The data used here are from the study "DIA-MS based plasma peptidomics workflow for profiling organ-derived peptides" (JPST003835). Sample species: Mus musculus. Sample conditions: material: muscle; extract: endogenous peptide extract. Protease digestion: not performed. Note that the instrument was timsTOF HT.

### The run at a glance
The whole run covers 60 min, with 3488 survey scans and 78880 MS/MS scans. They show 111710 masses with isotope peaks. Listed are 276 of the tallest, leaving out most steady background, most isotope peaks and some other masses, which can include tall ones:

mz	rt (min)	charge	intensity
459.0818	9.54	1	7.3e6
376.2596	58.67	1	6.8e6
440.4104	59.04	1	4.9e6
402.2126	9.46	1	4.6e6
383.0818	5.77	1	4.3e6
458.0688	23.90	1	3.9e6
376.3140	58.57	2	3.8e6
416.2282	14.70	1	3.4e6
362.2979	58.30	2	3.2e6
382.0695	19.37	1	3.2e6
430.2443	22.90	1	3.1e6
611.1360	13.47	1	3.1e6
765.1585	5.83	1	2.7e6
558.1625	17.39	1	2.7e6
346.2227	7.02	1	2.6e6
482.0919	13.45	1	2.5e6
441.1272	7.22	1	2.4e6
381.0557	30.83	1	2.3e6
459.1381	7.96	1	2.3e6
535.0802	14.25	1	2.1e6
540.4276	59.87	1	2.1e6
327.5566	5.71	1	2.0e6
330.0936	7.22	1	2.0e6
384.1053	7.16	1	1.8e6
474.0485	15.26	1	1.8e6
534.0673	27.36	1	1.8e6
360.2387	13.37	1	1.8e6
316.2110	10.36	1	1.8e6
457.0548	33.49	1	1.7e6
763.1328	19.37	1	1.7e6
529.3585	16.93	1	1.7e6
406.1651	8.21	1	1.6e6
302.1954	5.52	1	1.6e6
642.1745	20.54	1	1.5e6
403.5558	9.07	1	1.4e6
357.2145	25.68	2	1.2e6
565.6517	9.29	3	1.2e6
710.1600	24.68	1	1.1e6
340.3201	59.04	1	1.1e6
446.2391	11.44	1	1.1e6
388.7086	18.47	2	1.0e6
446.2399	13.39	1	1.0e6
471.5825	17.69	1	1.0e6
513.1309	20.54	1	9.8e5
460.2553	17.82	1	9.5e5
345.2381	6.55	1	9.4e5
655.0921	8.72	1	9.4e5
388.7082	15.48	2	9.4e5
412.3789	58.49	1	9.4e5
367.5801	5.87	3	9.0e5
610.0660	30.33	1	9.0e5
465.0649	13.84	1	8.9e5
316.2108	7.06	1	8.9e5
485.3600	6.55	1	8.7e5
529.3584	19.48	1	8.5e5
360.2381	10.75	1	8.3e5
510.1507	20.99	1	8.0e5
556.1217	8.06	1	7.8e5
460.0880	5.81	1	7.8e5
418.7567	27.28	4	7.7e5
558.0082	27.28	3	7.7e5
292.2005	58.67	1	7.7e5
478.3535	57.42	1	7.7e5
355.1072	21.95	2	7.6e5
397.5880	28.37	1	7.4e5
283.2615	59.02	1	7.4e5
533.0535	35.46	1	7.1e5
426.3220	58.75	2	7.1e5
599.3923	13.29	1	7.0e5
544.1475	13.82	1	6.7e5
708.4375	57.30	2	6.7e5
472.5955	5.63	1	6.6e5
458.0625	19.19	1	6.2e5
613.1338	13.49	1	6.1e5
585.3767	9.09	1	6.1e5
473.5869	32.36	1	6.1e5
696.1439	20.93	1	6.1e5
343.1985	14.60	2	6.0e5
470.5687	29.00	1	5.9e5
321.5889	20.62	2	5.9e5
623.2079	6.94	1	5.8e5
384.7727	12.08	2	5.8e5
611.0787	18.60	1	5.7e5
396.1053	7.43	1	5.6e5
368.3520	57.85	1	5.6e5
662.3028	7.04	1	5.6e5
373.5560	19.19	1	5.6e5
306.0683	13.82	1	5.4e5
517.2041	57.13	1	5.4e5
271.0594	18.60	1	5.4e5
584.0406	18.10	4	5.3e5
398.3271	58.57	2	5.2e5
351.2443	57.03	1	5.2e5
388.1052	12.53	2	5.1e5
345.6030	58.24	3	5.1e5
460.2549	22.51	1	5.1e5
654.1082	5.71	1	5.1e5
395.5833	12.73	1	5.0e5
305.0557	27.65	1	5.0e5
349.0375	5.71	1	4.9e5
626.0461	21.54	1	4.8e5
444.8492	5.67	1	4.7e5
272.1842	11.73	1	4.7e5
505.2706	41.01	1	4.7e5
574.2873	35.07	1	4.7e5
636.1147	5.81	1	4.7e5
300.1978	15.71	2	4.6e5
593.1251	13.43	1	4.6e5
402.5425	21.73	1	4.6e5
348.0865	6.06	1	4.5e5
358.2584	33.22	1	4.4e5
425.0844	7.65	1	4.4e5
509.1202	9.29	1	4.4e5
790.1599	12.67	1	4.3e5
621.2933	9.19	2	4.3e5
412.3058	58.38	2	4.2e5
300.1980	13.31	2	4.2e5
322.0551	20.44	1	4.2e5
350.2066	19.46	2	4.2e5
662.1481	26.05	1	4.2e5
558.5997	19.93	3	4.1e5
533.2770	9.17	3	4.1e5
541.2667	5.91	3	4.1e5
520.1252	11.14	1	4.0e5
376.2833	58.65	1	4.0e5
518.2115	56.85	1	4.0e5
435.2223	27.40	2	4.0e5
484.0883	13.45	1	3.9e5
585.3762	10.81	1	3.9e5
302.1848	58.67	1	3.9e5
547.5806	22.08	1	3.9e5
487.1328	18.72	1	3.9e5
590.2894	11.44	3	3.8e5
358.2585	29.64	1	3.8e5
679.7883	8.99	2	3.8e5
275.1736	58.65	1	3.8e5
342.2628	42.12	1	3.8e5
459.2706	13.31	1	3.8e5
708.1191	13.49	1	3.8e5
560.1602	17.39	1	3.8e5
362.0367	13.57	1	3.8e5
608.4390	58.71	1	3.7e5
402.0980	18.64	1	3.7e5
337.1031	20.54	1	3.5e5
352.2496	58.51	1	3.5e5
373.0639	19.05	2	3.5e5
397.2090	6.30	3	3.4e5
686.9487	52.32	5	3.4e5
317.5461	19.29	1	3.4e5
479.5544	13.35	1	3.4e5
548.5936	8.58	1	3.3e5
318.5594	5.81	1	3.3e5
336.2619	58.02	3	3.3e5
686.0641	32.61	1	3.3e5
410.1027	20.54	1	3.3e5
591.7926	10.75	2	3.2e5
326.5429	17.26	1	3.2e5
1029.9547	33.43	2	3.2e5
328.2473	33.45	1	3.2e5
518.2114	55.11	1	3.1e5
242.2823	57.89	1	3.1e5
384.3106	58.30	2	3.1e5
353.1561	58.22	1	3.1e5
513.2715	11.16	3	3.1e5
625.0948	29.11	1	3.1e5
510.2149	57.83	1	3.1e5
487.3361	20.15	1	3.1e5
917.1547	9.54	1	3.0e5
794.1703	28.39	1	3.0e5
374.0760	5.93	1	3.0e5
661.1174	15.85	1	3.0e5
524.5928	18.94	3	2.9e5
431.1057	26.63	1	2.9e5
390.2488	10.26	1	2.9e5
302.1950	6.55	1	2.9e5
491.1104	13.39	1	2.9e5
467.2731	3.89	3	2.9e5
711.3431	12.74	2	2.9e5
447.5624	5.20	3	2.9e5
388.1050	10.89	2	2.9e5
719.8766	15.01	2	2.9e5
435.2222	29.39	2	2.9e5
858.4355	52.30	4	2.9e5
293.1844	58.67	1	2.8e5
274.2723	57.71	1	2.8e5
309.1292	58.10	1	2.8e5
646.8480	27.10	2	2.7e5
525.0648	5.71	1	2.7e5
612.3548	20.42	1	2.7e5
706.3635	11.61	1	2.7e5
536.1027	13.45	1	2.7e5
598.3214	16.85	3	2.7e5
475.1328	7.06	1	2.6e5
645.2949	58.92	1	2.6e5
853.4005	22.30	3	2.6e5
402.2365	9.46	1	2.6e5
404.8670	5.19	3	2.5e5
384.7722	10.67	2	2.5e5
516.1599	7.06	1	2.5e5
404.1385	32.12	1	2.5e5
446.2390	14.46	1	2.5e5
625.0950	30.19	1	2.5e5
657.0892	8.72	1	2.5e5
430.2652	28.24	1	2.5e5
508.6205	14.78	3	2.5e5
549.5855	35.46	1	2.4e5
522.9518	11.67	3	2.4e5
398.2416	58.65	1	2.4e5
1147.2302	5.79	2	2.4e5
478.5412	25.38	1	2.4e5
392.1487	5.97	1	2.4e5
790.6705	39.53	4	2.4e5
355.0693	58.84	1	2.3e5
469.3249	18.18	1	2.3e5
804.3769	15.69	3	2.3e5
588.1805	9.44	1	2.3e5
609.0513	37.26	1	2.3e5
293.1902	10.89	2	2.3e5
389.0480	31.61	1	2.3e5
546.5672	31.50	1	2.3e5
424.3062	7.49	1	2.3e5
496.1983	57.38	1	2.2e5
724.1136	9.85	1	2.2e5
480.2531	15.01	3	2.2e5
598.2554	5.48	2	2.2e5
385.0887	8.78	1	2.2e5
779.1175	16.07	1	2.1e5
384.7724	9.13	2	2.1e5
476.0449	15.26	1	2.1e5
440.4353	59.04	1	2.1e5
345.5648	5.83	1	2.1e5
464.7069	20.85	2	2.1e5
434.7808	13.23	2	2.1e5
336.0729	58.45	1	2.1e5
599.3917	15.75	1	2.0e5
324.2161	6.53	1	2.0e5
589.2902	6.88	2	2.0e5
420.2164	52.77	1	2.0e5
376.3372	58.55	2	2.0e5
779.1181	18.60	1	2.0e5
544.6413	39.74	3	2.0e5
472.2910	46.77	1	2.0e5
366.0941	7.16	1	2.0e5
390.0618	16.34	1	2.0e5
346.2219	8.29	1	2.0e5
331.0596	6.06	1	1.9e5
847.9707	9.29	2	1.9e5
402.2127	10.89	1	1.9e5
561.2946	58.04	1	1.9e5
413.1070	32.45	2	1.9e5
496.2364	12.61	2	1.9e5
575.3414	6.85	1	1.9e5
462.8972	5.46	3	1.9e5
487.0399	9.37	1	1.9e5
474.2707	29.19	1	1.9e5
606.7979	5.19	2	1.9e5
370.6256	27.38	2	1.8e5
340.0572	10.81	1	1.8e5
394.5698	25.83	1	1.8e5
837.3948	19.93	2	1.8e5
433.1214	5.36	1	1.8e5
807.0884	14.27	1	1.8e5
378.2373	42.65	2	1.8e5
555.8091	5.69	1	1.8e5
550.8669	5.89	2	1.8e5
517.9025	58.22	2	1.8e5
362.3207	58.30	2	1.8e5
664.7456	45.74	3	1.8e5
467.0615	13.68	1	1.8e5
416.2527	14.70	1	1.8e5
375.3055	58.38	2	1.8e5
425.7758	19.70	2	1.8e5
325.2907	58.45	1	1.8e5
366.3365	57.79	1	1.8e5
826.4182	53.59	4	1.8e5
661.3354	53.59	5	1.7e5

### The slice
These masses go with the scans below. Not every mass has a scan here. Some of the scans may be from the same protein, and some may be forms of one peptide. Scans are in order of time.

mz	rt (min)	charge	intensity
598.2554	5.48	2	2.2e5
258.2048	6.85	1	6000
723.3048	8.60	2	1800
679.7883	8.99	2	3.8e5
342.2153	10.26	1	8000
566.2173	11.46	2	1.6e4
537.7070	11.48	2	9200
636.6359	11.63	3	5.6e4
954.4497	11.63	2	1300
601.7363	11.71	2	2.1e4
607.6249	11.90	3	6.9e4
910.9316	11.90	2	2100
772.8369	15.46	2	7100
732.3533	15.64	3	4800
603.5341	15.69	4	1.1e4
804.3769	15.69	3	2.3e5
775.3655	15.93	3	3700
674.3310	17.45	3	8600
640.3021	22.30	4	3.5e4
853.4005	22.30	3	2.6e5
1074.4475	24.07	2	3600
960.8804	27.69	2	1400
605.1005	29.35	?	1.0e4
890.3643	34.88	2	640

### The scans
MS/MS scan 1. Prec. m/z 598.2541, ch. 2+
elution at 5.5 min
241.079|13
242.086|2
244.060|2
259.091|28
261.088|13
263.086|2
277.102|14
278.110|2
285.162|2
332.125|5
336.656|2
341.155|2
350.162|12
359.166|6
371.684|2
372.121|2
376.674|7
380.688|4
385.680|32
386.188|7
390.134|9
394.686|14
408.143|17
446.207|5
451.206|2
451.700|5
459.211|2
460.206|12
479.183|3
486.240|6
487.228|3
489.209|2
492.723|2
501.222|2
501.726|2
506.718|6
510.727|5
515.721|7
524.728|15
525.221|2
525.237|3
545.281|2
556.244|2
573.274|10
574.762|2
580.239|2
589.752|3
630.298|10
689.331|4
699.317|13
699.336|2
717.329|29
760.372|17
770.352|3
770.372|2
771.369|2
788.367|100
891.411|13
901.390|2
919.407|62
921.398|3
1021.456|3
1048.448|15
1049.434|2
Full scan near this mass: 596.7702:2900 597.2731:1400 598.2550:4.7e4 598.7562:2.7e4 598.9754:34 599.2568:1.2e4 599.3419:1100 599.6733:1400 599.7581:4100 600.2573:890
Ranked matches:
1. RAGGSGSGSAMEE | 0.99
Identified fragments:
277.102	y2
408.143	y3
479.183	y4
486.240	b6
573.274	b7
630.298	b8
717.329	b9
359.166	b9^2
788.367	b10
394.686	b10^2
919.407	b11
460.206	b11^2
1048.448	b12
524.728	b12^2
259.091	y2-H2O
390.134	y3-H2O
556.244	b7-NH3
699.317	b9-H2O
350.162	b9-H2O^2
770.352	b10-H2O
385.680	b10-H2O^2
901.390	b11-H2O
451.206	b11-H2O^2
515.721	b12-H2O^2
545.281	a7
689.331	a9
760.372	a10
891.411	a11
261.088	int(ME)
332.125	int(AME)

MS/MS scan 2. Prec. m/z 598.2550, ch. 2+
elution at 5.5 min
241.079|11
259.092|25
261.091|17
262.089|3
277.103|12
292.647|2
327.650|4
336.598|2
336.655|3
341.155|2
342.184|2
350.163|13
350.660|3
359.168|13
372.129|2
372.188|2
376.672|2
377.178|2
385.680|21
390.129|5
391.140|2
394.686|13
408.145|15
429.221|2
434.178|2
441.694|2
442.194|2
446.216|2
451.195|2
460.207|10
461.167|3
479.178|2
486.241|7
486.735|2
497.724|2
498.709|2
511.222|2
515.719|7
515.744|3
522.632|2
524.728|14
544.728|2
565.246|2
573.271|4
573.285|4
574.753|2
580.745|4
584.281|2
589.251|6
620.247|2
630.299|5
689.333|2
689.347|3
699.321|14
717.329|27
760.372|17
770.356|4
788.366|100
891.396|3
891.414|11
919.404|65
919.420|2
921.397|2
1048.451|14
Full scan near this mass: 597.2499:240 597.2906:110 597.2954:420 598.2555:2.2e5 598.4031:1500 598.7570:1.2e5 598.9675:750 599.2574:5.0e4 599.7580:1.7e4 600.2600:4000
Same precursor as scan 1 and at about the same time. The peaks in common include that scan's b10^2, b11, b11^2, b12, b12^2, y2, y3 and y4.
Ranked matches:
1. RAGGSGSGSAMEE | 0.99
Identified fragments:
277.103	y2
408.145	y3
479.178	y4
342.184	b4
429.221	b5
486.241	b6
573.271	b7
630.299	b8
717.329	b9
359.168	b9^2
788.366	b10
394.686	b10^2
919.404	b11
460.207	b11^2
1048.451	b12
524.728	b12^2
259.092	y2-H2O
390.129	y3-H2O
461.167	y4-H2O
699.321	b9-H2O
350.163	b9-H2O^2
770.356	b10-H2O
385.680	b10-H2O^2
515.719	b12-H2O^2
689.333	a9
760.372	a10
891.414	a11
589.251	precursor-H2O^2
261.091	int(ME)

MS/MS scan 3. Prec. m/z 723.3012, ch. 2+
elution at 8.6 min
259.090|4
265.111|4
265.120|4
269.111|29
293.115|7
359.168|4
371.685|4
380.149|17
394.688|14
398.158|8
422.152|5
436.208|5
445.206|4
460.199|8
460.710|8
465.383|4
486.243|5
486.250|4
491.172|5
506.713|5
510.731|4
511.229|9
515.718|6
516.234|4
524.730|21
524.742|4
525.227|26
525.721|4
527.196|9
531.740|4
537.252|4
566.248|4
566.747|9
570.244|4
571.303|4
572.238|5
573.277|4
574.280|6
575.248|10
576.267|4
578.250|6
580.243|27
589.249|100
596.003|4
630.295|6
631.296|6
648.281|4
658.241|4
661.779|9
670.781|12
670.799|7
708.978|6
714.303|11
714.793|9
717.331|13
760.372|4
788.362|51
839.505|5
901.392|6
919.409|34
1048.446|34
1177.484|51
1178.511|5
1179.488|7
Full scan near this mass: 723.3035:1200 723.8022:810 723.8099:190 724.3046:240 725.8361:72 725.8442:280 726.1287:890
Compared with scan 2, the neutral mass is about 250.09 Da heavier. Shared peaks include that scan's b9, b9^2, b10, b10^2, b11, b11^2, b12 and b12^2. Moved by the same mass: that scan's y2 to 527.196 (y4 here), y3 to 658.241 (y5 here).
Ranked matches:
1. RAGGSGSGSAMEEYS | 0.99
Identified fragments:
269.111	y2
398.158	y3
527.196	y4
658.241	y5
486.243	b6
573.277	b7
630.295	b8
717.331	b9
359.168	b9^2
788.362	b10
394.688	b10^2
919.409	b11
460.199	b11^2
1048.446	b12
524.730	b12^2
1177.484	b13
589.249	b13^2
670.781	b14^2
380.149	y3-H2O
901.392	b11-H2O
515.718	b12-H2O^2
580.243	b13-H2O^2
661.779	b14-H2O^2
760.372	a10
714.303	precursor-H2O^2
714.793	precursor-NH3^2
259.090	int(EE)
265.120	int(EY-CO)
293.115	int(EY)

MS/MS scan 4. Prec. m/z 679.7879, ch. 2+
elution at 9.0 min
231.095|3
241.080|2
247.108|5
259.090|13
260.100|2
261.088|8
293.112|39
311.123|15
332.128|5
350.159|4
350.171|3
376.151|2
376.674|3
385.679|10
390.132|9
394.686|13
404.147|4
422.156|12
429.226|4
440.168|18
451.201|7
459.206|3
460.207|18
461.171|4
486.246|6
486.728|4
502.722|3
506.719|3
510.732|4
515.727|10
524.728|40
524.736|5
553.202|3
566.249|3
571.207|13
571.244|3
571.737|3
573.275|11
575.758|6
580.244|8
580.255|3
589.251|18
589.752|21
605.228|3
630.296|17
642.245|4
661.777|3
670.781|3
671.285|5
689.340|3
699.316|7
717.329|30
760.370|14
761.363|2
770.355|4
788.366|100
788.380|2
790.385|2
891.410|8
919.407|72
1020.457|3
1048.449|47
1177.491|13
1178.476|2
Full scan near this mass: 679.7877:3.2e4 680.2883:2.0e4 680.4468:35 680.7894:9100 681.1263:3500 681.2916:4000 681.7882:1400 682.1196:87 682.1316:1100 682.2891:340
Compared with scan 3, the neutral mass is about 87.03 Da lighter. The peaks in common include that scan's b10, b10^2, b11, b11^2, b12, b12^2, b13 and b13^2. Shifted by that mass: scan 3's y3 to 311.123 (y2 here), y4 to 440.168 (y3 here), y5 to 571.207 (y4 here).
Ranked matches:
1. RAGGSGSGSAMEEY | 0.99
Identified fragments:
311.123	y2
440.168	y3
571.207	y4
642.245	y5
429.226	b5
486.246	b6
573.275	b7
630.296	b8
717.329	b9
788.366	b10
394.686	b10^2
919.407	b11
460.207	b11^2
1048.449	b12
524.728	b12^2
1177.491	b13
589.251	b13^2
293.112	y2-H2O
422.156	y3-H2O
553.202	y4-H2O
699.316	b9-H2O
350.159	b9-H2O^2
770.355	b10-H2O
385.679	b10-H2O^2
451.201	b11-H2O^2
515.727	b12-H2O^2
580.244	b13-H2O^2
760.370	a10
891.410	a11
1020.457	a12
670.781	precursor-H2O^2
332.128	int(AME)
390.132	int(MEE)
461.171	int(AMEE)
589.752	b13^2 iso1
671.285	precursor-H2O^2 iso1

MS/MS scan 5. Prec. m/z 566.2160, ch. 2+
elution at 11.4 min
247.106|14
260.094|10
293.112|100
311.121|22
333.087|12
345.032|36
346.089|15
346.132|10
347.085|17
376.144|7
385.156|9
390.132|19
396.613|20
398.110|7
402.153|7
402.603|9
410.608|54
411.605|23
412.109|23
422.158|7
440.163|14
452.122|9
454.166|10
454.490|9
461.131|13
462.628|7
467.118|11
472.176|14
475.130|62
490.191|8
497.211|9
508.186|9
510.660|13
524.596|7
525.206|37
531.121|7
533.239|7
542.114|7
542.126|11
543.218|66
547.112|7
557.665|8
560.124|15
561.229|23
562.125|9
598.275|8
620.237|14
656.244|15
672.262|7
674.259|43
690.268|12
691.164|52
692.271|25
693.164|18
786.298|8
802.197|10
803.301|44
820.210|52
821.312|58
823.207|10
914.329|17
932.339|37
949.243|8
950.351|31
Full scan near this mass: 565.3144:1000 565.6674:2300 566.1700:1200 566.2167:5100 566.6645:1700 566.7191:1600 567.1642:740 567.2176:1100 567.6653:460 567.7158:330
Compared with scan 4, this peptide measures about 227.14 Da lighter. Shared peaks include that scan's y2 and y3. Moved by the same mass: that scan's b7 to 346.132 (b5 here), b9 to 490.191 (b7 here), b10 to 561.229 (b8 here), b11 to 692.271 (b9 here), b12 to 821.312 (b10 here).
Ranked matches:
1. GGSGSGSAMEEY | 0.99
Identified fragments:
311.121	y2
440.163	y3
786.298	y7
346.132	b5
490.191	b7
561.229	b8
692.271	b9
821.312	b10
950.351	b11
293.112	y2-H2O
422.158	y3-H2O
472.176	b7-H2O
543.218	b8-H2O
674.259	b9-H2O
803.301	b10-H2O
932.339	b11-H2O
390.132	int(MEE)

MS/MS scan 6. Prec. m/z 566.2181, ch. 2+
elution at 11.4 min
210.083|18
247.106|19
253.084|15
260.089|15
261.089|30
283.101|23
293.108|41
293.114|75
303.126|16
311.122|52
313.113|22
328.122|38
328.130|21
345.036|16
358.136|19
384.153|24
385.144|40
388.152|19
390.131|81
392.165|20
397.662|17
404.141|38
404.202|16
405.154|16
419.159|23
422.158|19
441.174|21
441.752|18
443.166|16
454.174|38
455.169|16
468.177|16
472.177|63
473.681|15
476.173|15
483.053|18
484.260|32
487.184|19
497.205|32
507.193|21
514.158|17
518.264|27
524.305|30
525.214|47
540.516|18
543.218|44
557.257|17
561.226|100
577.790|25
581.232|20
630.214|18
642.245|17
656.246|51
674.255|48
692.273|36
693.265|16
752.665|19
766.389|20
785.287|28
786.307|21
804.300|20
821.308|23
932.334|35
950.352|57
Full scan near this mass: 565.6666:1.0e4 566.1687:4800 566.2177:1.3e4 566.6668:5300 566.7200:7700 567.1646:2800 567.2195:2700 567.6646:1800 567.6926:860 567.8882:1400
Same precursor as scan 5 and at about the same time. Recurring here: scan 5's b8, b9, b10, b11, y2 and y7.
Ranked matches:
1. GGSGSGSAMEEY | 0.99
Identified fragments:
311.122	y2
642.245	y5
786.307	y7
561.226	b8
692.273	b9
821.308	b10
950.352	b11
293.114	y2-H2O
422.158	y3-H2O
328.122	b5-H2O
385.144	b6-H2O
472.177	b7-H2O
543.218	b8-H2O
674.255	b9-H2O
932.334	b11-H2O
390.131	int(MEE)
419.159	int(SAME)

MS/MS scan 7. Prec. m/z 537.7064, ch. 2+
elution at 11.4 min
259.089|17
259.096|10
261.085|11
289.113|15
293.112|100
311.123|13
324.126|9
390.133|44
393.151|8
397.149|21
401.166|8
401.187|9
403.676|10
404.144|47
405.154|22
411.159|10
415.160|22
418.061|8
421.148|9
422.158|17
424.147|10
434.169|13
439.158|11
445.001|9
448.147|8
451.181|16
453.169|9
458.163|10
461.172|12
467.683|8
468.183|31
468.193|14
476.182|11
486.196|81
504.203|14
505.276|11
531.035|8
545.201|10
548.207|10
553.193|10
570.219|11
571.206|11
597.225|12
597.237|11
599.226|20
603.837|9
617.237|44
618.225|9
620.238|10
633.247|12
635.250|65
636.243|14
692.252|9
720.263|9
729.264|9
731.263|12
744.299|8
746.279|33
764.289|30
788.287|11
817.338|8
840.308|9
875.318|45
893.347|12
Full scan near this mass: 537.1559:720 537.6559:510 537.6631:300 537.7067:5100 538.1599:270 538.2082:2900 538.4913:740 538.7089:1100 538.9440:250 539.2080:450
Relative to scan 5, the neutral mass is about 57.02 Da lighter. Shared peaks include scan 5's y2. Moved by the same mass: that scan's b5 to 289.113 (b4 here), b8 to 504.203 (b7 here), b9 to 635.250 (b8 here), b10 to 764.289 (b9 here), b11 to 893.347 (b10 here).
Ranked matches:
1. GSGSGSAMEEY | 0.99
Identified fragments:
311.123	y2
571.206	y4
729.264	y6
289.113	b4
504.203	b7
635.250	b8
764.289	b9
893.347	b10
293.112	y2-H2O
422.158	y3-H2O
553.193	y4-H2O
415.160	b6-H2O
486.196	b7-H2O
617.237	b8-H2O
746.279	b9-H2O
875.318	b10-H2O
390.133	int(MEE)
461.172	int(AMEE)

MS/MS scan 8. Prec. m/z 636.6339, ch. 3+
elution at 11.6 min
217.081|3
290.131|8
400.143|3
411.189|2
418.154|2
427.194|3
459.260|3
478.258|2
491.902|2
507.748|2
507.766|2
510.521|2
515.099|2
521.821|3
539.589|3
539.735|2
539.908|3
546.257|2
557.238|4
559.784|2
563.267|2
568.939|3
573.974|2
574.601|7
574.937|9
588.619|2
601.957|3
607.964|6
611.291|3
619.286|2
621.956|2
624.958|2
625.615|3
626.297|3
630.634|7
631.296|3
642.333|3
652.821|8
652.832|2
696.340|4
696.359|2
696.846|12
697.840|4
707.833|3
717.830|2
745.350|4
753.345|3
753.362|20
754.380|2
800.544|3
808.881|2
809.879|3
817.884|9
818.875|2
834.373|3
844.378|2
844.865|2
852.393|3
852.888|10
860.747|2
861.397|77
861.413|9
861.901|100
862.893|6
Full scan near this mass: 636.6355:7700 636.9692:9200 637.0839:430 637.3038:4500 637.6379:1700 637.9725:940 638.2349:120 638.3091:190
Ranked matches:
1. SVSENSWSNFKSKHPSS | 0.99
Identified fragments:
290.131	y3
427.194	y4
559.784	y10^2
652.821	y11^2
696.340	y12^2
753.362	y13^2
817.884	y14^2
861.397	y15^2
574.601	y15^3
809.879	b14^2
507.748	y9-NH3^2
808.881	y14-H2O^2
852.393	y15-H2O^2
852.888	y15-NH3^2
630.634	precursor-H2O^3
418.154	int(SENS)
574.937	y15^3 iso1
861.901	y15^2 iso1

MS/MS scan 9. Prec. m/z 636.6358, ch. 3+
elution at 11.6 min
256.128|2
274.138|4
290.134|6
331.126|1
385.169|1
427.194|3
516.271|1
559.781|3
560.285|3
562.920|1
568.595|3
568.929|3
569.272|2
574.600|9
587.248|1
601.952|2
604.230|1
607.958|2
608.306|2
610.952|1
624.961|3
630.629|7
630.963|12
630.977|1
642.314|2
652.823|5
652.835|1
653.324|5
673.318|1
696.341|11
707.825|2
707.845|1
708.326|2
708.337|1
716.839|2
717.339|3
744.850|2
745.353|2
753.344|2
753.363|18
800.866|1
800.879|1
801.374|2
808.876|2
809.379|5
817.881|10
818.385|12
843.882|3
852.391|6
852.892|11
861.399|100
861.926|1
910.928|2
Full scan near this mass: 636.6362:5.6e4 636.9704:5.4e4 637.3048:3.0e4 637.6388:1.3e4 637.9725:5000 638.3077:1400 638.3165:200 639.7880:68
Same precursor as scan 8 and at about the same time. The peaks in common include that scan's y4, y10^2, y11^2, y12^2, y13^2, y14^2, y15^2 and y15^3.
Ranked matches:
1. SVSENSWSNFKSKHPSS | 0.99
Identified fragments:
290.134	y3
427.194	y4
642.314	y6
516.271	y9^2
559.781	y10^2
652.823	y11^2
696.341	y12^2
753.363	y13^2
817.881	y14^2
861.399	y15^2
574.600	y15^3
910.928	y16^2
274.138	b3
744.850	y13-NH3^2
808.876	y14-H2O^2
809.379	y14-NH3^2
852.391	y15-H2O^2
852.892	y15-NH3^2
256.128	b3-H2O
385.169	b4-H2O
800.879	b14-H2O^2
801.374	b14-NH3^2
630.629	precursor-H2O^3
630.963	precursor-NH3^3
331.126	int(SEN)
560.285	y10^2 iso1
653.324	y11^2 iso1
745.353	y13-NH3^2 iso1
818.385	y14^2 iso1

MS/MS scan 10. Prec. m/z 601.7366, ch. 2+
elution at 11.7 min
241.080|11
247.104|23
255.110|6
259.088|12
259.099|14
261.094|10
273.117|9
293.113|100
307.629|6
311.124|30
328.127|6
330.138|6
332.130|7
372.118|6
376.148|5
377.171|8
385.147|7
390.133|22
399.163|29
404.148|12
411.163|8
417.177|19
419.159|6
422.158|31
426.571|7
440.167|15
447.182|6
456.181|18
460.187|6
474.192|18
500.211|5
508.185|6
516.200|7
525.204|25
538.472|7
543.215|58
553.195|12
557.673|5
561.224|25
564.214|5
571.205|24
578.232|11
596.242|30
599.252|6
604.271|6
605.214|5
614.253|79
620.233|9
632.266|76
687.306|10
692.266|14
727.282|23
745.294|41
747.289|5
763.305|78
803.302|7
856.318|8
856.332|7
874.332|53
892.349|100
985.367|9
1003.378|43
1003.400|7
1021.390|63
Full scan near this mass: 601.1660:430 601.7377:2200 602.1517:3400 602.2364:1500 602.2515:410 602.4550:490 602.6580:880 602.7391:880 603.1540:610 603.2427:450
Compared with scan 6, the neutral mass is about 71.04 Da heavier. Shared peaks include scan 6's y2. Shifted by that mass: that scan's b8 to 632.266 (b9 here), b9 to 763.305 (b10 here), b10 to 892.349 (b11 here), b11 to 1021.390 (b12 here).
Ranked matches:
1. AGGSGSGSAMEEY | 0.99
Identified fragments:
311.124	y2
440.167	y3
571.205	y4
273.117	b4
330.138	b5
417.177	b6
474.192	b7
561.224	b8
632.266	b9
763.305	b10
892.349	b11
1021.390	b12
293.113	y2-H2O
422.158	y3-H2O
553.195	y4-H2O
255.110	b4-H2O
399.163	b6-H2O
456.181	b7-H2O
543.215	b8-H2O
614.253	b9-H2O
745.294	b10-H2O
874.332	b11-H2O
1003.378	b12-H2O
604.271	a9
332.130	int(AME)
390.133	int(MEE)
419.159	int(SAME)

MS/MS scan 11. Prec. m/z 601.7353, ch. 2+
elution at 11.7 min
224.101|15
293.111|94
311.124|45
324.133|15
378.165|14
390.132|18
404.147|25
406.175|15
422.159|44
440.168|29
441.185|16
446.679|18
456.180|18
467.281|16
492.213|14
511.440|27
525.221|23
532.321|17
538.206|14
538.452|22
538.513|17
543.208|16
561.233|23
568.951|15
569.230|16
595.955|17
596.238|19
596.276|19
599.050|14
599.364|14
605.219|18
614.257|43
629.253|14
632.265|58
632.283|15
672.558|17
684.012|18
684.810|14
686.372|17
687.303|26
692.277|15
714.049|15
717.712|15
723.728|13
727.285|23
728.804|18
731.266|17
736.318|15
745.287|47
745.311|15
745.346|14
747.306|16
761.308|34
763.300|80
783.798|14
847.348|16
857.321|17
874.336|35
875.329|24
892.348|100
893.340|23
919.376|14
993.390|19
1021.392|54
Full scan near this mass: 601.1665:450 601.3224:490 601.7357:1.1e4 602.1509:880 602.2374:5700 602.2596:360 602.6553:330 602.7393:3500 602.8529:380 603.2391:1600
The same precursor as scan 10 and at about the same time. Shared peaks include that scan's b8, b9, b10, b11, b12, y2 and y3.
Ranked matches:
1. AGGSGSGSAMEEY | 0.90
Identified fragments:
311.124	y2
440.168	y3
561.233	b8
632.265	b9
763.300	b10
892.348	b11
1021.392	b12
293.111	y2-H2O
422.159	y3-H2O
456.180	b7-H2O
614.257	b9-H2O
874.336	b11-H2O
993.390	a12
390.132	int(MEE)

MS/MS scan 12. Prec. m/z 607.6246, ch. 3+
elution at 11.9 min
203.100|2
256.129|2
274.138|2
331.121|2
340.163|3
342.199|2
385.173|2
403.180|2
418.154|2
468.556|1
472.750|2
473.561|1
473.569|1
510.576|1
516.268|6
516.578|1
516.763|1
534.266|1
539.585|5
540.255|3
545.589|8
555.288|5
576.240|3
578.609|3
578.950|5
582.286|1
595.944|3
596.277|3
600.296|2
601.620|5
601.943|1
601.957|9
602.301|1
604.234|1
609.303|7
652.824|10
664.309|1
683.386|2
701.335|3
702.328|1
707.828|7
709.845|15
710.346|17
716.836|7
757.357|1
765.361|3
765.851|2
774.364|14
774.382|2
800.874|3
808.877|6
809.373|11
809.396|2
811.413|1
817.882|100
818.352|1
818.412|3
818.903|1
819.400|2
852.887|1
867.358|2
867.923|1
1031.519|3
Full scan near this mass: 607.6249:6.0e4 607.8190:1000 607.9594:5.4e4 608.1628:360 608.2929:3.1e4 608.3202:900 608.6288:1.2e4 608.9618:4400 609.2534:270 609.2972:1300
Against scan 8, this peptide measures about 87.03 Da lighter. Moved by the same mass, divided by the ion's charge: scan 8's y3 to 203.100 (y2 here), y4 to 340.163 (y3 here), y10^2 to 516.268 (y9^2 here), y11^2 to 609.303 (y10^2 here), y12^2 to 652.824 (y11^2 here).
Ranked matches:
1. SVSENSWSNFKSKHPS | 0.99
Identified fragments:
203.100	y2
340.163	y3
555.288	y5
683.386	y6
342.199	y6^2
472.750	y8^2
1031.519	y9
516.268	y9^2
609.303	y10^2
652.824	y11^2
709.845	y12^2
774.364	y13^2
516.578	y13^3
817.882	y14^2
545.589	y14^3
578.609	y15^3
274.138	b3
403.180	b4
600.296	y10-H2O^2
701.335	y12-NH3^2
765.361	y13-H2O^2
765.851	y13-NH3^2
808.877	y14-H2O^2
809.373	y14-NH3^2
256.129	b3-H2O
385.173	b4-H2O
800.874	b14-H2O^2
601.620	precursor-H2O^3
601.943	precursor-NH3^3
418.154	int(SENS)
601.957	precursor-H2O^3 iso1
710.346	y12^2 iso1

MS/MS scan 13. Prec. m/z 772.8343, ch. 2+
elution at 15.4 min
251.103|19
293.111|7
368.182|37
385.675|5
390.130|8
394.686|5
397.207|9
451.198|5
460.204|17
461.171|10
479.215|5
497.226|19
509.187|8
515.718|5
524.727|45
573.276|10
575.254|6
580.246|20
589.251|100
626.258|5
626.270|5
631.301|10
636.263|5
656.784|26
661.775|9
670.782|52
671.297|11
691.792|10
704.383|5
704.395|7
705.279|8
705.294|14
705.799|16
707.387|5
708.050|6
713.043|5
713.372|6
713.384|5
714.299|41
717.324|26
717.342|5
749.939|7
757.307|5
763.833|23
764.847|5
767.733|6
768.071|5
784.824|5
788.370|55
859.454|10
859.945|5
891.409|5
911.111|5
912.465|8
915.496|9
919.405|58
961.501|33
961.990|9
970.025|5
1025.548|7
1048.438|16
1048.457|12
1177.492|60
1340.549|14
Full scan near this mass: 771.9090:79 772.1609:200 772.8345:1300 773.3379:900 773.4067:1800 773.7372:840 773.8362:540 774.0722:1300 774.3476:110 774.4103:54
Relative to scan 3, this peptide measures about 99.07 Da heavier. Shared peaks include scan 3's b10^2, b11, b11^2, b12, b12^2, b13, b13^2 and b14^2. Moved by the same mass: scan 3's y2 to 368.182 (y3 here), y3 to 497.226 (y4 here), y4 to 626.270 (y5 here), y5 to 757.307 (y6 here).
Ranked matches:
1. RAGGSGSGSAMEEYSV | 0.99
Identified fragments:
368.182	y3
497.226	y4
626.270	y5
757.307	y6
573.276	b7
717.324	b9
788.370	b10
394.686	b10^2
919.405	b11
460.204	b11^2
1048.438	b12
524.727	b12^2
1177.492	b13
589.251	b13^2
1340.549	b14
670.782	b14^2
714.299	b15^2
479.215	y4-H2O
385.675	b10-H2O^2
451.198	b11-H2O^2
515.718	b12-H2O^2
580.246	b13-H2O^2
661.775	b14-H2O^2
705.294	b15-H2O^2
891.409	a11
763.833	precursor-H2O^2
251.103	int(YS)
293.111	int(EY)
390.130	int(MEE)
461.171	int(AMEE)
509.187	int(EEYS)
705.799	b15-H2O^2 iso1

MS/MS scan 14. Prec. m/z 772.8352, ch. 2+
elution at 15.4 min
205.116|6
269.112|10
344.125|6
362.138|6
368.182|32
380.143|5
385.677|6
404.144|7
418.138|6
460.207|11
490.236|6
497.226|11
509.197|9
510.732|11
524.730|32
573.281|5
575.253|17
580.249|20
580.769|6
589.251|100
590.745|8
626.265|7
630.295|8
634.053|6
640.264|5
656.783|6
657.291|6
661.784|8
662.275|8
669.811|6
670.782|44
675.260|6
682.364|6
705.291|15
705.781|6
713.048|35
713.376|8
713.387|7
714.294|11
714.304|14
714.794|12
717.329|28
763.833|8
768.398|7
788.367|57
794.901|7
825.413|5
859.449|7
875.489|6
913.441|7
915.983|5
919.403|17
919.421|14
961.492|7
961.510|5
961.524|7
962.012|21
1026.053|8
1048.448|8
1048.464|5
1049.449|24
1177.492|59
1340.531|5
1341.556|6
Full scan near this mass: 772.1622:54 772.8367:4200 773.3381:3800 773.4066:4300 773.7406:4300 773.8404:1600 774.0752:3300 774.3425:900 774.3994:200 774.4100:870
Same precursor as scan 13 and at about the same time. Shared peaks include scan 13's b12^2, b13, b13^2, b14^2, b15^2, y3, y4 and y5.
Ranked matches:
1. RAGGSGSGSAMEEYSV | 0.99
Identified fragments:
205.116	y2
368.182	y3
497.226	y4
626.265	y5
573.281	b7
630.295	b8
717.329	b9
788.367	b10
919.403	b11
460.207	b11^2
1048.448	b12
524.730	b12^2
1177.492	b13
589.251	b13^2
670.782	b14^2
714.294	b15^2
385.677	b10-H2O^2
580.249	b13-H2O^2
661.784	b14-H2O^2
662.275	b14-NH3^2
705.291	b15-H2O^2
705.781	b15-NH3^2
763.833	precursor-H2O^2
362.138	int(EYS-H2O)
380.143	int(EYS)
714.794	b15^2 iso1

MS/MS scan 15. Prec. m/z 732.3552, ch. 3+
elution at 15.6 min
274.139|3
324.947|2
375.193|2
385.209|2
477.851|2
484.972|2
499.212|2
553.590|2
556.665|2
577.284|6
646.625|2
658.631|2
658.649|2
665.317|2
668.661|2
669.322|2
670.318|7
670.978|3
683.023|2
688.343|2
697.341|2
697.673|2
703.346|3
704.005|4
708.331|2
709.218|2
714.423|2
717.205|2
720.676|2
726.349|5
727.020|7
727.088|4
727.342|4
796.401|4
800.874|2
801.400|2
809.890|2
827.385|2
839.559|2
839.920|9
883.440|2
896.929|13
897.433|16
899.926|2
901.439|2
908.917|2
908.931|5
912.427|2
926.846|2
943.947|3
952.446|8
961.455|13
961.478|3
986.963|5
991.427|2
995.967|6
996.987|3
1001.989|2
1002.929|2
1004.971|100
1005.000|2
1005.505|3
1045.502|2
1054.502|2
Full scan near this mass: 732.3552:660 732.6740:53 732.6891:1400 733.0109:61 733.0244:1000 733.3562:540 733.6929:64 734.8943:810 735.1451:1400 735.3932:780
Against scan 9, this peptide measures about 287.16 Da heavier. The peaks in common include that scan's b3. Moved by the same mass, divided by the ion's charge: scan 9's y3 to 577.284 (y6 here), y10^2 to 703.346 (y13^2 here), y11^2 to 796.401 (y14^2 here), y12^2 to 839.920 (y15^2 here), y13^2 to 896.929 (y16^2 here).
Ranked matches:
1. SVSENSWSNFKSKHPSSISS | 0.99
Identified fragments:
577.284	y6
703.346	y13^2
796.401	y14^2
839.920	y15^2
896.929	y16^2
961.455	y17^2
1004.971	y18^2
670.318	y18^3
1054.502	y19^2
274.139	b3
991.427	b9
809.890	b14^2
1001.989	b18^2
1045.502	b19^2
375.193	y4-H2O
912.427	y9-NH3
952.446	y17-H2O^2
995.967	y18-H2O^2
499.212	b5-H2O
800.874	b14-H2O^2
726.349	precursor-H2O^3
385.209	int(PSSI)
897.433	y16^2 iso1

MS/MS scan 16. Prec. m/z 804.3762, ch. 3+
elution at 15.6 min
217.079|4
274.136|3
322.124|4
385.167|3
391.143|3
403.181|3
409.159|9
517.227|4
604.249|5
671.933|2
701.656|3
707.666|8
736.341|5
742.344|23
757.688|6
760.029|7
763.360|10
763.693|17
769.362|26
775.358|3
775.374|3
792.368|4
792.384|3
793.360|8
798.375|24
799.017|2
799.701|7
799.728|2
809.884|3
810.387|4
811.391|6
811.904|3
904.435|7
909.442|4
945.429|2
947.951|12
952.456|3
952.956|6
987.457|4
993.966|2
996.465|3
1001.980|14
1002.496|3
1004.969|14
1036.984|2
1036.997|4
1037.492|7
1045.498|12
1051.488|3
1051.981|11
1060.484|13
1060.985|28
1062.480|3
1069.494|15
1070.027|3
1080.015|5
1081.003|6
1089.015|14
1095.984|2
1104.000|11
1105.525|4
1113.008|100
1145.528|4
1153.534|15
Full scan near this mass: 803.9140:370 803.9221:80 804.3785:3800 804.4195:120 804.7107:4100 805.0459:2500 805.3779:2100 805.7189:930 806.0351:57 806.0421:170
Against scan 15, the neutral mass is about 216.06 Da heavier. Recurring here: scan 15's b3, b14^2, b18^2 and b19^2. Moved by the same mass, divided by the ion's charge: that scan's y6 to 793.360 (y8 here), y13^2 to 811.391 (y15^2 here), y14^2 to 904.435 (y16^2 here), y15^2 to 947.951 (y17^2 here), y16^2 to 1004.969 (y18^2 here).
Ranked matches:
1. SVSENSWSNFKSKHPSSISSES | 0.99
Identified fragments:
322.124	y3
409.159	y4
793.360	y8
1145.528	y11
811.391	y15^2
904.435	y16^2
947.951	y17^2
1004.969	y18^2
1069.494	y19^2
1113.008	y20^2
742.344	y20^3
775.358	y21^3
274.136	b3
403.181	b4
517.227	b5
604.249	b6
809.884	b14^2
945.429	b17^2
1001.980	b18^2
1045.498	b19^2
1089.015	b20^2
1153.534	b21^2
217.079	y2-H2O
391.143	y4-H2O
996.465	y18-NH3^2
1060.484	y19-H2O^2
1060.985	y19-NH3^2
1104.000	y20-H2O^2
385.167	b4-H2O
1036.984	b19-NH3^2
1080.015	b20-H2O^2
798.375	precursor-H2O^3
810.387	b14^2 iso1

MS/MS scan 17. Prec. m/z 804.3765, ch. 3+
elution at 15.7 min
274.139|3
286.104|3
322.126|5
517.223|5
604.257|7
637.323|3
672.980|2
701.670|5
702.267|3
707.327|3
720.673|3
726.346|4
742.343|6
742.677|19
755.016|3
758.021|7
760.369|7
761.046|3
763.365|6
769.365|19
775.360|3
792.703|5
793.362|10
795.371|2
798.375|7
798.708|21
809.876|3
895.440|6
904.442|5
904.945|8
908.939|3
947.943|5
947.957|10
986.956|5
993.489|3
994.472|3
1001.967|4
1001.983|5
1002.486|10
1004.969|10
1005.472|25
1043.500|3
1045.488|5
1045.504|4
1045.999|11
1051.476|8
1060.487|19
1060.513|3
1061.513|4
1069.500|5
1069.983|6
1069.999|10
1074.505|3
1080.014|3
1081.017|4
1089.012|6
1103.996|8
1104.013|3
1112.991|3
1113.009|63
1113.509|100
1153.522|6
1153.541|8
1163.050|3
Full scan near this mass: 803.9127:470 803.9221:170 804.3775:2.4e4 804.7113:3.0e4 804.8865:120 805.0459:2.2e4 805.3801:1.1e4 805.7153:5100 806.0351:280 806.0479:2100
The same precursor as scan 16 and at about the same time. Recurring here: scan 16's y3, y8, y16^2, y17^2, y18^2, y19^2, y20^2 and y20^3.
Ranked matches:
1. SVSENSWSNFKSKHPSSISSES | 0.99
Identified fragments:
322.126	y3
793.362	y8
637.323	y12^2
904.442	y16^2
947.957	y17^2
1004.969	y18^2
1069.500	y19^2
1113.009	y20^2
742.343	y20^3
274.139	b3
517.223	b5
604.257	b6
809.876	b14^2
1001.983	b18^2
1045.504	b19^2
1089.012	b20^2
1153.541	b21^2
775.360	y8-H2O
895.440	y16-H2O^2
1060.487	y19-H2O^2
1103.996	y20-H2O^2
993.489	b18-NH3^2
1080.014	b20-H2O^2
798.375	precursor-H2O^3
798.708	precursor-NH3^3
904.945	y16^2 iso1
1002.486	b18^2 iso1
1069.999	y19^2 iso1
1113.509	y20^2 iso1

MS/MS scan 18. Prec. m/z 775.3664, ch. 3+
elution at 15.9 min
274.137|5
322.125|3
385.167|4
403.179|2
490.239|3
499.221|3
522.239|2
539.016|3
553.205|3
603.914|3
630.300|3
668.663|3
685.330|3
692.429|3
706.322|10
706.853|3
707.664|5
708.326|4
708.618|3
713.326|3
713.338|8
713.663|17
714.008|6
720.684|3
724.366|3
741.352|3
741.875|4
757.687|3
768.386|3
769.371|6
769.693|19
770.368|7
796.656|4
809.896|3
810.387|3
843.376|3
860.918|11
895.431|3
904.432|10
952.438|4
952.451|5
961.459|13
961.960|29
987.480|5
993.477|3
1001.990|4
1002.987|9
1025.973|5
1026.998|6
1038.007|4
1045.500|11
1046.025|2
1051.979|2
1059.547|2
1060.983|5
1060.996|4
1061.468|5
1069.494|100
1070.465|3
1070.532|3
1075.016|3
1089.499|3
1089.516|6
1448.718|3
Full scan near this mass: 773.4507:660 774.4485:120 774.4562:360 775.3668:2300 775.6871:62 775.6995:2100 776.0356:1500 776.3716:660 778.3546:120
Against scan 16, this peptide measures about 87.03 Da lighter. The peaks in common include scan 16's b3, b4, b14^2, b18^2 and b19^2. Shifted by that mass, divided by the ion's charge: scan 16's y4 to 322.125 (y3 here), y8 to 706.322 (y7 here), y16^2 to 860.918 (y15^2 here), y17^2 to 904.432 (y16^2 here), y18^2 to 961.459 (y17^2 here).
Ranked matches:
1. SVSENSWSNFKSKHPSSISSE | 0.99
Identified fragments:
322.125	y3
522.239	y5
706.322	y7
843.376	y8
724.366	y13^2
860.918	y15^2
904.432	y16^2
961.459	y17^2
1025.973	y18^2
1069.494	y19^2
713.326	y19^3
274.137	b3
403.179	b4
741.352	b13^2
809.896	b14^2
1001.990	b18^2
1045.500	b19^2
895.431	y16-H2O^2
952.451	y17-H2O^2
1060.983	y19-NH3^2
385.167	b4-H2O
499.221	b5-H2O
993.477	b18-NH3^2
769.371	precursor-H2O^3
769.693	precursor-NH3^3
961.960	y17^2 iso1

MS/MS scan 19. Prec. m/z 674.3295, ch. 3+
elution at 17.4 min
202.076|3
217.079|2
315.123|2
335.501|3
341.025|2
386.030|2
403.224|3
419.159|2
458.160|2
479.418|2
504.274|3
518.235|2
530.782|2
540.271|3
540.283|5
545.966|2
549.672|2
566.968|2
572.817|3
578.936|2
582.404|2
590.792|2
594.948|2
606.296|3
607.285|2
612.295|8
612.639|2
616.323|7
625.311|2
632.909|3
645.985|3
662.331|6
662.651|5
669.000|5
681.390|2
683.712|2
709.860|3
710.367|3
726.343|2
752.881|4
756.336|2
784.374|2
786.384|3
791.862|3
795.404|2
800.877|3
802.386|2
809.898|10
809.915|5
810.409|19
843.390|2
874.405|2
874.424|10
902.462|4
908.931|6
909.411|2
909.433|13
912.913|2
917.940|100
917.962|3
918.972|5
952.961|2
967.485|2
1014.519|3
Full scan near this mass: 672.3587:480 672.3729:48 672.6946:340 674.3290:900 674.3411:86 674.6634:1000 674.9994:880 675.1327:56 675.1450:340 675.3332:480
Against scan 9, this peptide measures about 113.08 Da heavier. Shifted by that mass, divided by the ion's charge: that scan's y3 to 403.224 (y4 here), y4 to 540.283 (y5 here), y9^2 to 572.817 (y10^2 here), y10^2 to 616.323 (y11^2 here), y12^2 to 752.881 (y13^2 here).
Ranked matches:
1. SVSENSWSNFKSKHPSSI | 0.90
Identified fragments:
403.224	y4
540.283	y5
572.817	y10^2
616.323	y11^2
752.881	y13^2
809.915	y14^2
874.424	y15^2
917.940	y16^2
967.485	y17^2
809.898	b14^2
908.931	y16-H2O^2
909.433	y16-NH3^2
800.877	b14-H2O^2

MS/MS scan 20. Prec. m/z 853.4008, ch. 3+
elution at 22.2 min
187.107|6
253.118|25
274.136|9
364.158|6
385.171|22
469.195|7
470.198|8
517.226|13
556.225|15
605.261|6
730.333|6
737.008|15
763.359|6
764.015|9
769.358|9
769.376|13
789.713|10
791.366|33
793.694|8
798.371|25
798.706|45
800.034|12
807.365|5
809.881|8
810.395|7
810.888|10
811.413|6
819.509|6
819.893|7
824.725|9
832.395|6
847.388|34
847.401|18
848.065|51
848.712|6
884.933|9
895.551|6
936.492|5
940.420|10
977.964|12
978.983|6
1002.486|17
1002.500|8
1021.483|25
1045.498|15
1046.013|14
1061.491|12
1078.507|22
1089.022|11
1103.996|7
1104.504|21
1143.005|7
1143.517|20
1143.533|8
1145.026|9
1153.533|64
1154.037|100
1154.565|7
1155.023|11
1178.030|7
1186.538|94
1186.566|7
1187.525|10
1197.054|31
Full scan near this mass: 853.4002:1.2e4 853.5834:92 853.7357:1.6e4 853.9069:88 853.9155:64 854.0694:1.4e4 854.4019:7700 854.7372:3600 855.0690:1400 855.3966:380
Against scan 17, the neutral mass is about 147.07 Da heavier. Shared peaks include scan 17's b3, b5, b14^2, b19^2, b20^2 and b21^2. Moved by the same mass, divided by the ion's charge: that scan's y3 to 469.195 (y4 here), y8 to 940.420 (y9 here), y16^2 to 977.964 (y17^2 here), y17^2 to 1021.483 (y18^2 here), y18^2 to 1078.507 (y19^2 here).
Ranked matches:
1. SVSENSWSNFKSKHPSSISSESF | 0.99
Identified fragments:
253.118	y2
469.195	y4
556.225	y5
940.420	y9
884.933	y16^2
977.964	y17^2
1021.483	y18^2
1078.507	y19^2
1186.538	y21^2
791.366	y21^3
187.107	b2
274.136	b3
517.226	b5
809.881	b14^2
1045.498	b19^2
1089.022	b20^2
1153.533	b21^2
1197.054	b22^2
832.395	y15-H2O^2
1178.030	y21-NH3^2
385.171	b4-H2O
1145.026	b21-NH3^2
847.401	precursor-H2O^3
1154.037	b21^2 iso1

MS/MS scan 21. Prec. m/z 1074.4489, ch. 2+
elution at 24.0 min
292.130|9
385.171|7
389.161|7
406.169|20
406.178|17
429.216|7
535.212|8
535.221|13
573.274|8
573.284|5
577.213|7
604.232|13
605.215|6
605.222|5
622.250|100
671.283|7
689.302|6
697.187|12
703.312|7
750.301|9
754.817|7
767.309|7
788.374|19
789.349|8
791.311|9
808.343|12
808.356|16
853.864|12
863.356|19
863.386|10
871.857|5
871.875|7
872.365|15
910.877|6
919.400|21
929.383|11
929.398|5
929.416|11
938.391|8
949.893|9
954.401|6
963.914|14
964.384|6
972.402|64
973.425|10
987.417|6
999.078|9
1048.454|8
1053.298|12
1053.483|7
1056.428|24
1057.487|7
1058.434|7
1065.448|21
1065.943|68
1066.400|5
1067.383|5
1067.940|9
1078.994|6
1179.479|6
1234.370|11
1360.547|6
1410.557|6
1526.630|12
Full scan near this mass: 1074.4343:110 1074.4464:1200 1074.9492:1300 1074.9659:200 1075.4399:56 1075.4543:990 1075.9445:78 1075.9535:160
Relative to scan 14, this peptide measures about 603.23 Da heavier. Recurring here: scan 14's b7, b10, b11 and b12. Moved by the same mass, divided by the ion's charge: scan 14's b14^2 to 972.402 (b20^2 here), y2 to 808.343 (y7 here).
Ranked matches:
1. RAGGSGSGSAMEEYSVSENSW | 0.99
Identified fragments:
292.130	y2
406.169	y3
535.212	y4
622.250	y5
808.343	y7
1360.547	y11
429.216	b5
573.274	b7
788.374	b10
919.400	b11
1048.454	b12
1526.630	b16
871.875	b18^2
972.402	b20^2
604.232	y5-H2O
605.222	y5-NH3
703.312	y6-H2O
791.311	y7-NH3
954.401	y8-NH3
1410.557	b15-NH3
754.817	b16-H2O^2
863.356	b18-NH3^2
1065.448	precursor-H2O^2
1065.943	precursor-NH3^2

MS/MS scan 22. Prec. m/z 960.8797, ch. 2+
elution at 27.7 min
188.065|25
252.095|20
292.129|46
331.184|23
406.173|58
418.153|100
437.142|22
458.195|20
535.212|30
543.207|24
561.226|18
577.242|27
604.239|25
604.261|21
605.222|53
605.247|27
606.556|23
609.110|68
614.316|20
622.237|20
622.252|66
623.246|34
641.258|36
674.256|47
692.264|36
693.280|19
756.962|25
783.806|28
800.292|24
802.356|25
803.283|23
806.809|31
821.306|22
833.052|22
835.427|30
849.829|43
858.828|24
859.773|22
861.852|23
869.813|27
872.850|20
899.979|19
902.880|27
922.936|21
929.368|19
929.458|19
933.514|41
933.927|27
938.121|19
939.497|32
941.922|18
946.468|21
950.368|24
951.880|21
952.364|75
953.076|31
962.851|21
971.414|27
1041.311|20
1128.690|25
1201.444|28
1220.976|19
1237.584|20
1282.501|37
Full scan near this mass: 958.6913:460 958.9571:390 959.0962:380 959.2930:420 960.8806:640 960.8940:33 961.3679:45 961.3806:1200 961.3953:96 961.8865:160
Compared with scan 21, this peptide measures about 227.14 Da lighter. Recurring here: that scan's y2, y3, y4 and y5. Shifted by that mass: scan 21's b10 to 561.226 (b8 here), b11 to 692.264 (b9 here), b12 to 821.306 (b10 here).
Ranked matches:
1. GGSGSGSAMEEYSVSENSW | 0.90
Identified fragments:
292.129	y2
406.173	y3
535.212	y4
622.252	y5
971.414	y8
561.226	b8
692.264	b9
821.306	b10
950.368	b11
604.239	y5-H2O
605.222	y5-NH3
543.207	b8-H2O
674.256	b9-H2O
803.283	b10-H2O
951.880	precursor-H2O^2
952.364	precursor-NH3^2

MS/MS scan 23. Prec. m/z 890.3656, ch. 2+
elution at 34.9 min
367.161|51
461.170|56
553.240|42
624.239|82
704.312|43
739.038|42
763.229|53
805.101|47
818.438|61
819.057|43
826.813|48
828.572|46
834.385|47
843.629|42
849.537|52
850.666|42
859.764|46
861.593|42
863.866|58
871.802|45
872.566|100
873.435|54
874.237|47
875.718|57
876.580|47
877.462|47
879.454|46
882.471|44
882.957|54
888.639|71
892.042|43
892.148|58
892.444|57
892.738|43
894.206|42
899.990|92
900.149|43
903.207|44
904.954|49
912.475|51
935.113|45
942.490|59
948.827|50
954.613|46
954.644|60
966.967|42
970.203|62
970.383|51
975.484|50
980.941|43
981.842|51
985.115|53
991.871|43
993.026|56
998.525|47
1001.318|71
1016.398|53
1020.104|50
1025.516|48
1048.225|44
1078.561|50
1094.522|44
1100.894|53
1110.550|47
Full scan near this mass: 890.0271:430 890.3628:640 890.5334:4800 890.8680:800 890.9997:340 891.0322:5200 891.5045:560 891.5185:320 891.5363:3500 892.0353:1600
Ranked matches:
1. AMEEYSVSENSWSNF | 0.75
2. another sequence or form | 0.25
Identified fragments:
367.161	y3
553.240	y4
970.383	y8
461.170	b4
624.239	b5

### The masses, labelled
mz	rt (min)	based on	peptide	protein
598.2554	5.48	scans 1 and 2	RAGGSGSGSAMEE	Svs5
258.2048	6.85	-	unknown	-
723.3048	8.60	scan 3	RAGGSGSGSAMEEYS	Svs5
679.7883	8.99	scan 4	RAGGSGSGSAMEEY	Svs5
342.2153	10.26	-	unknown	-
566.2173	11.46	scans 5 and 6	GGSGSGSAMEEY	Svs5
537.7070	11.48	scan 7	GSGSGSAMEEY	Svs5
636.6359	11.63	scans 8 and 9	SVSENSWSNFKSKHPSS	Svs5
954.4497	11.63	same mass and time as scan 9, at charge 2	SVSENSWSNFKSKHPSS	Svs5
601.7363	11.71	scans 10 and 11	AGGSGSGSAMEEY	Svs5
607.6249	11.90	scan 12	SVSENSWSNFKSKHPS	Svs5
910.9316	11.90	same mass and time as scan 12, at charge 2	SVSENSWSNFKSKHPS	Svs5
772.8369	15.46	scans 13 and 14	RAGGSGSGSAMEEYSV	Svs5
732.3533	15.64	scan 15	SVSENSWSNFKSKHPSSISS	Svs5
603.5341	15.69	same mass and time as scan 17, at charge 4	SVSENSWSNFKSKHPSSISSES	Svs5
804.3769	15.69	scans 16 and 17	SVSENSWSNFKSKHPSSISSES	Svs5
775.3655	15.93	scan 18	SVSENSWSNFKSKHPSSISSE	Svs5
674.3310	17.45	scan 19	SVSENSWSNFKSKHPSSI	Svs5
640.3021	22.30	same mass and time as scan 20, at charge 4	SVSENSWSNFKSKHPSSISSESF	Svs5
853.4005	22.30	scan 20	SVSENSWSNFKSKHPSSISSESF	Svs5
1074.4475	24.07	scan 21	RAGGSGSGSAMEEYSVSENSW	Svs5
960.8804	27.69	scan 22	GGSGSGSAMEEYSVSENSW	Svs5
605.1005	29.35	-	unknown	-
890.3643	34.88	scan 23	AMEEYSVSENSWSNF (uncertain)	Svs5, if the peptide is right

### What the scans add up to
- Scans 1, 2, 3, 4, 5, 6, 7, 8, 9, 10, 11, 12, 13, 14, 15, 16, 17, 18, 19, 20, 21 and 22: 16 peptides of Seminal vesicle secretory protein 5 (Svs5, P30933). These scans cover residues 43-79 of its 122 residues. Scan 23 may belong here too.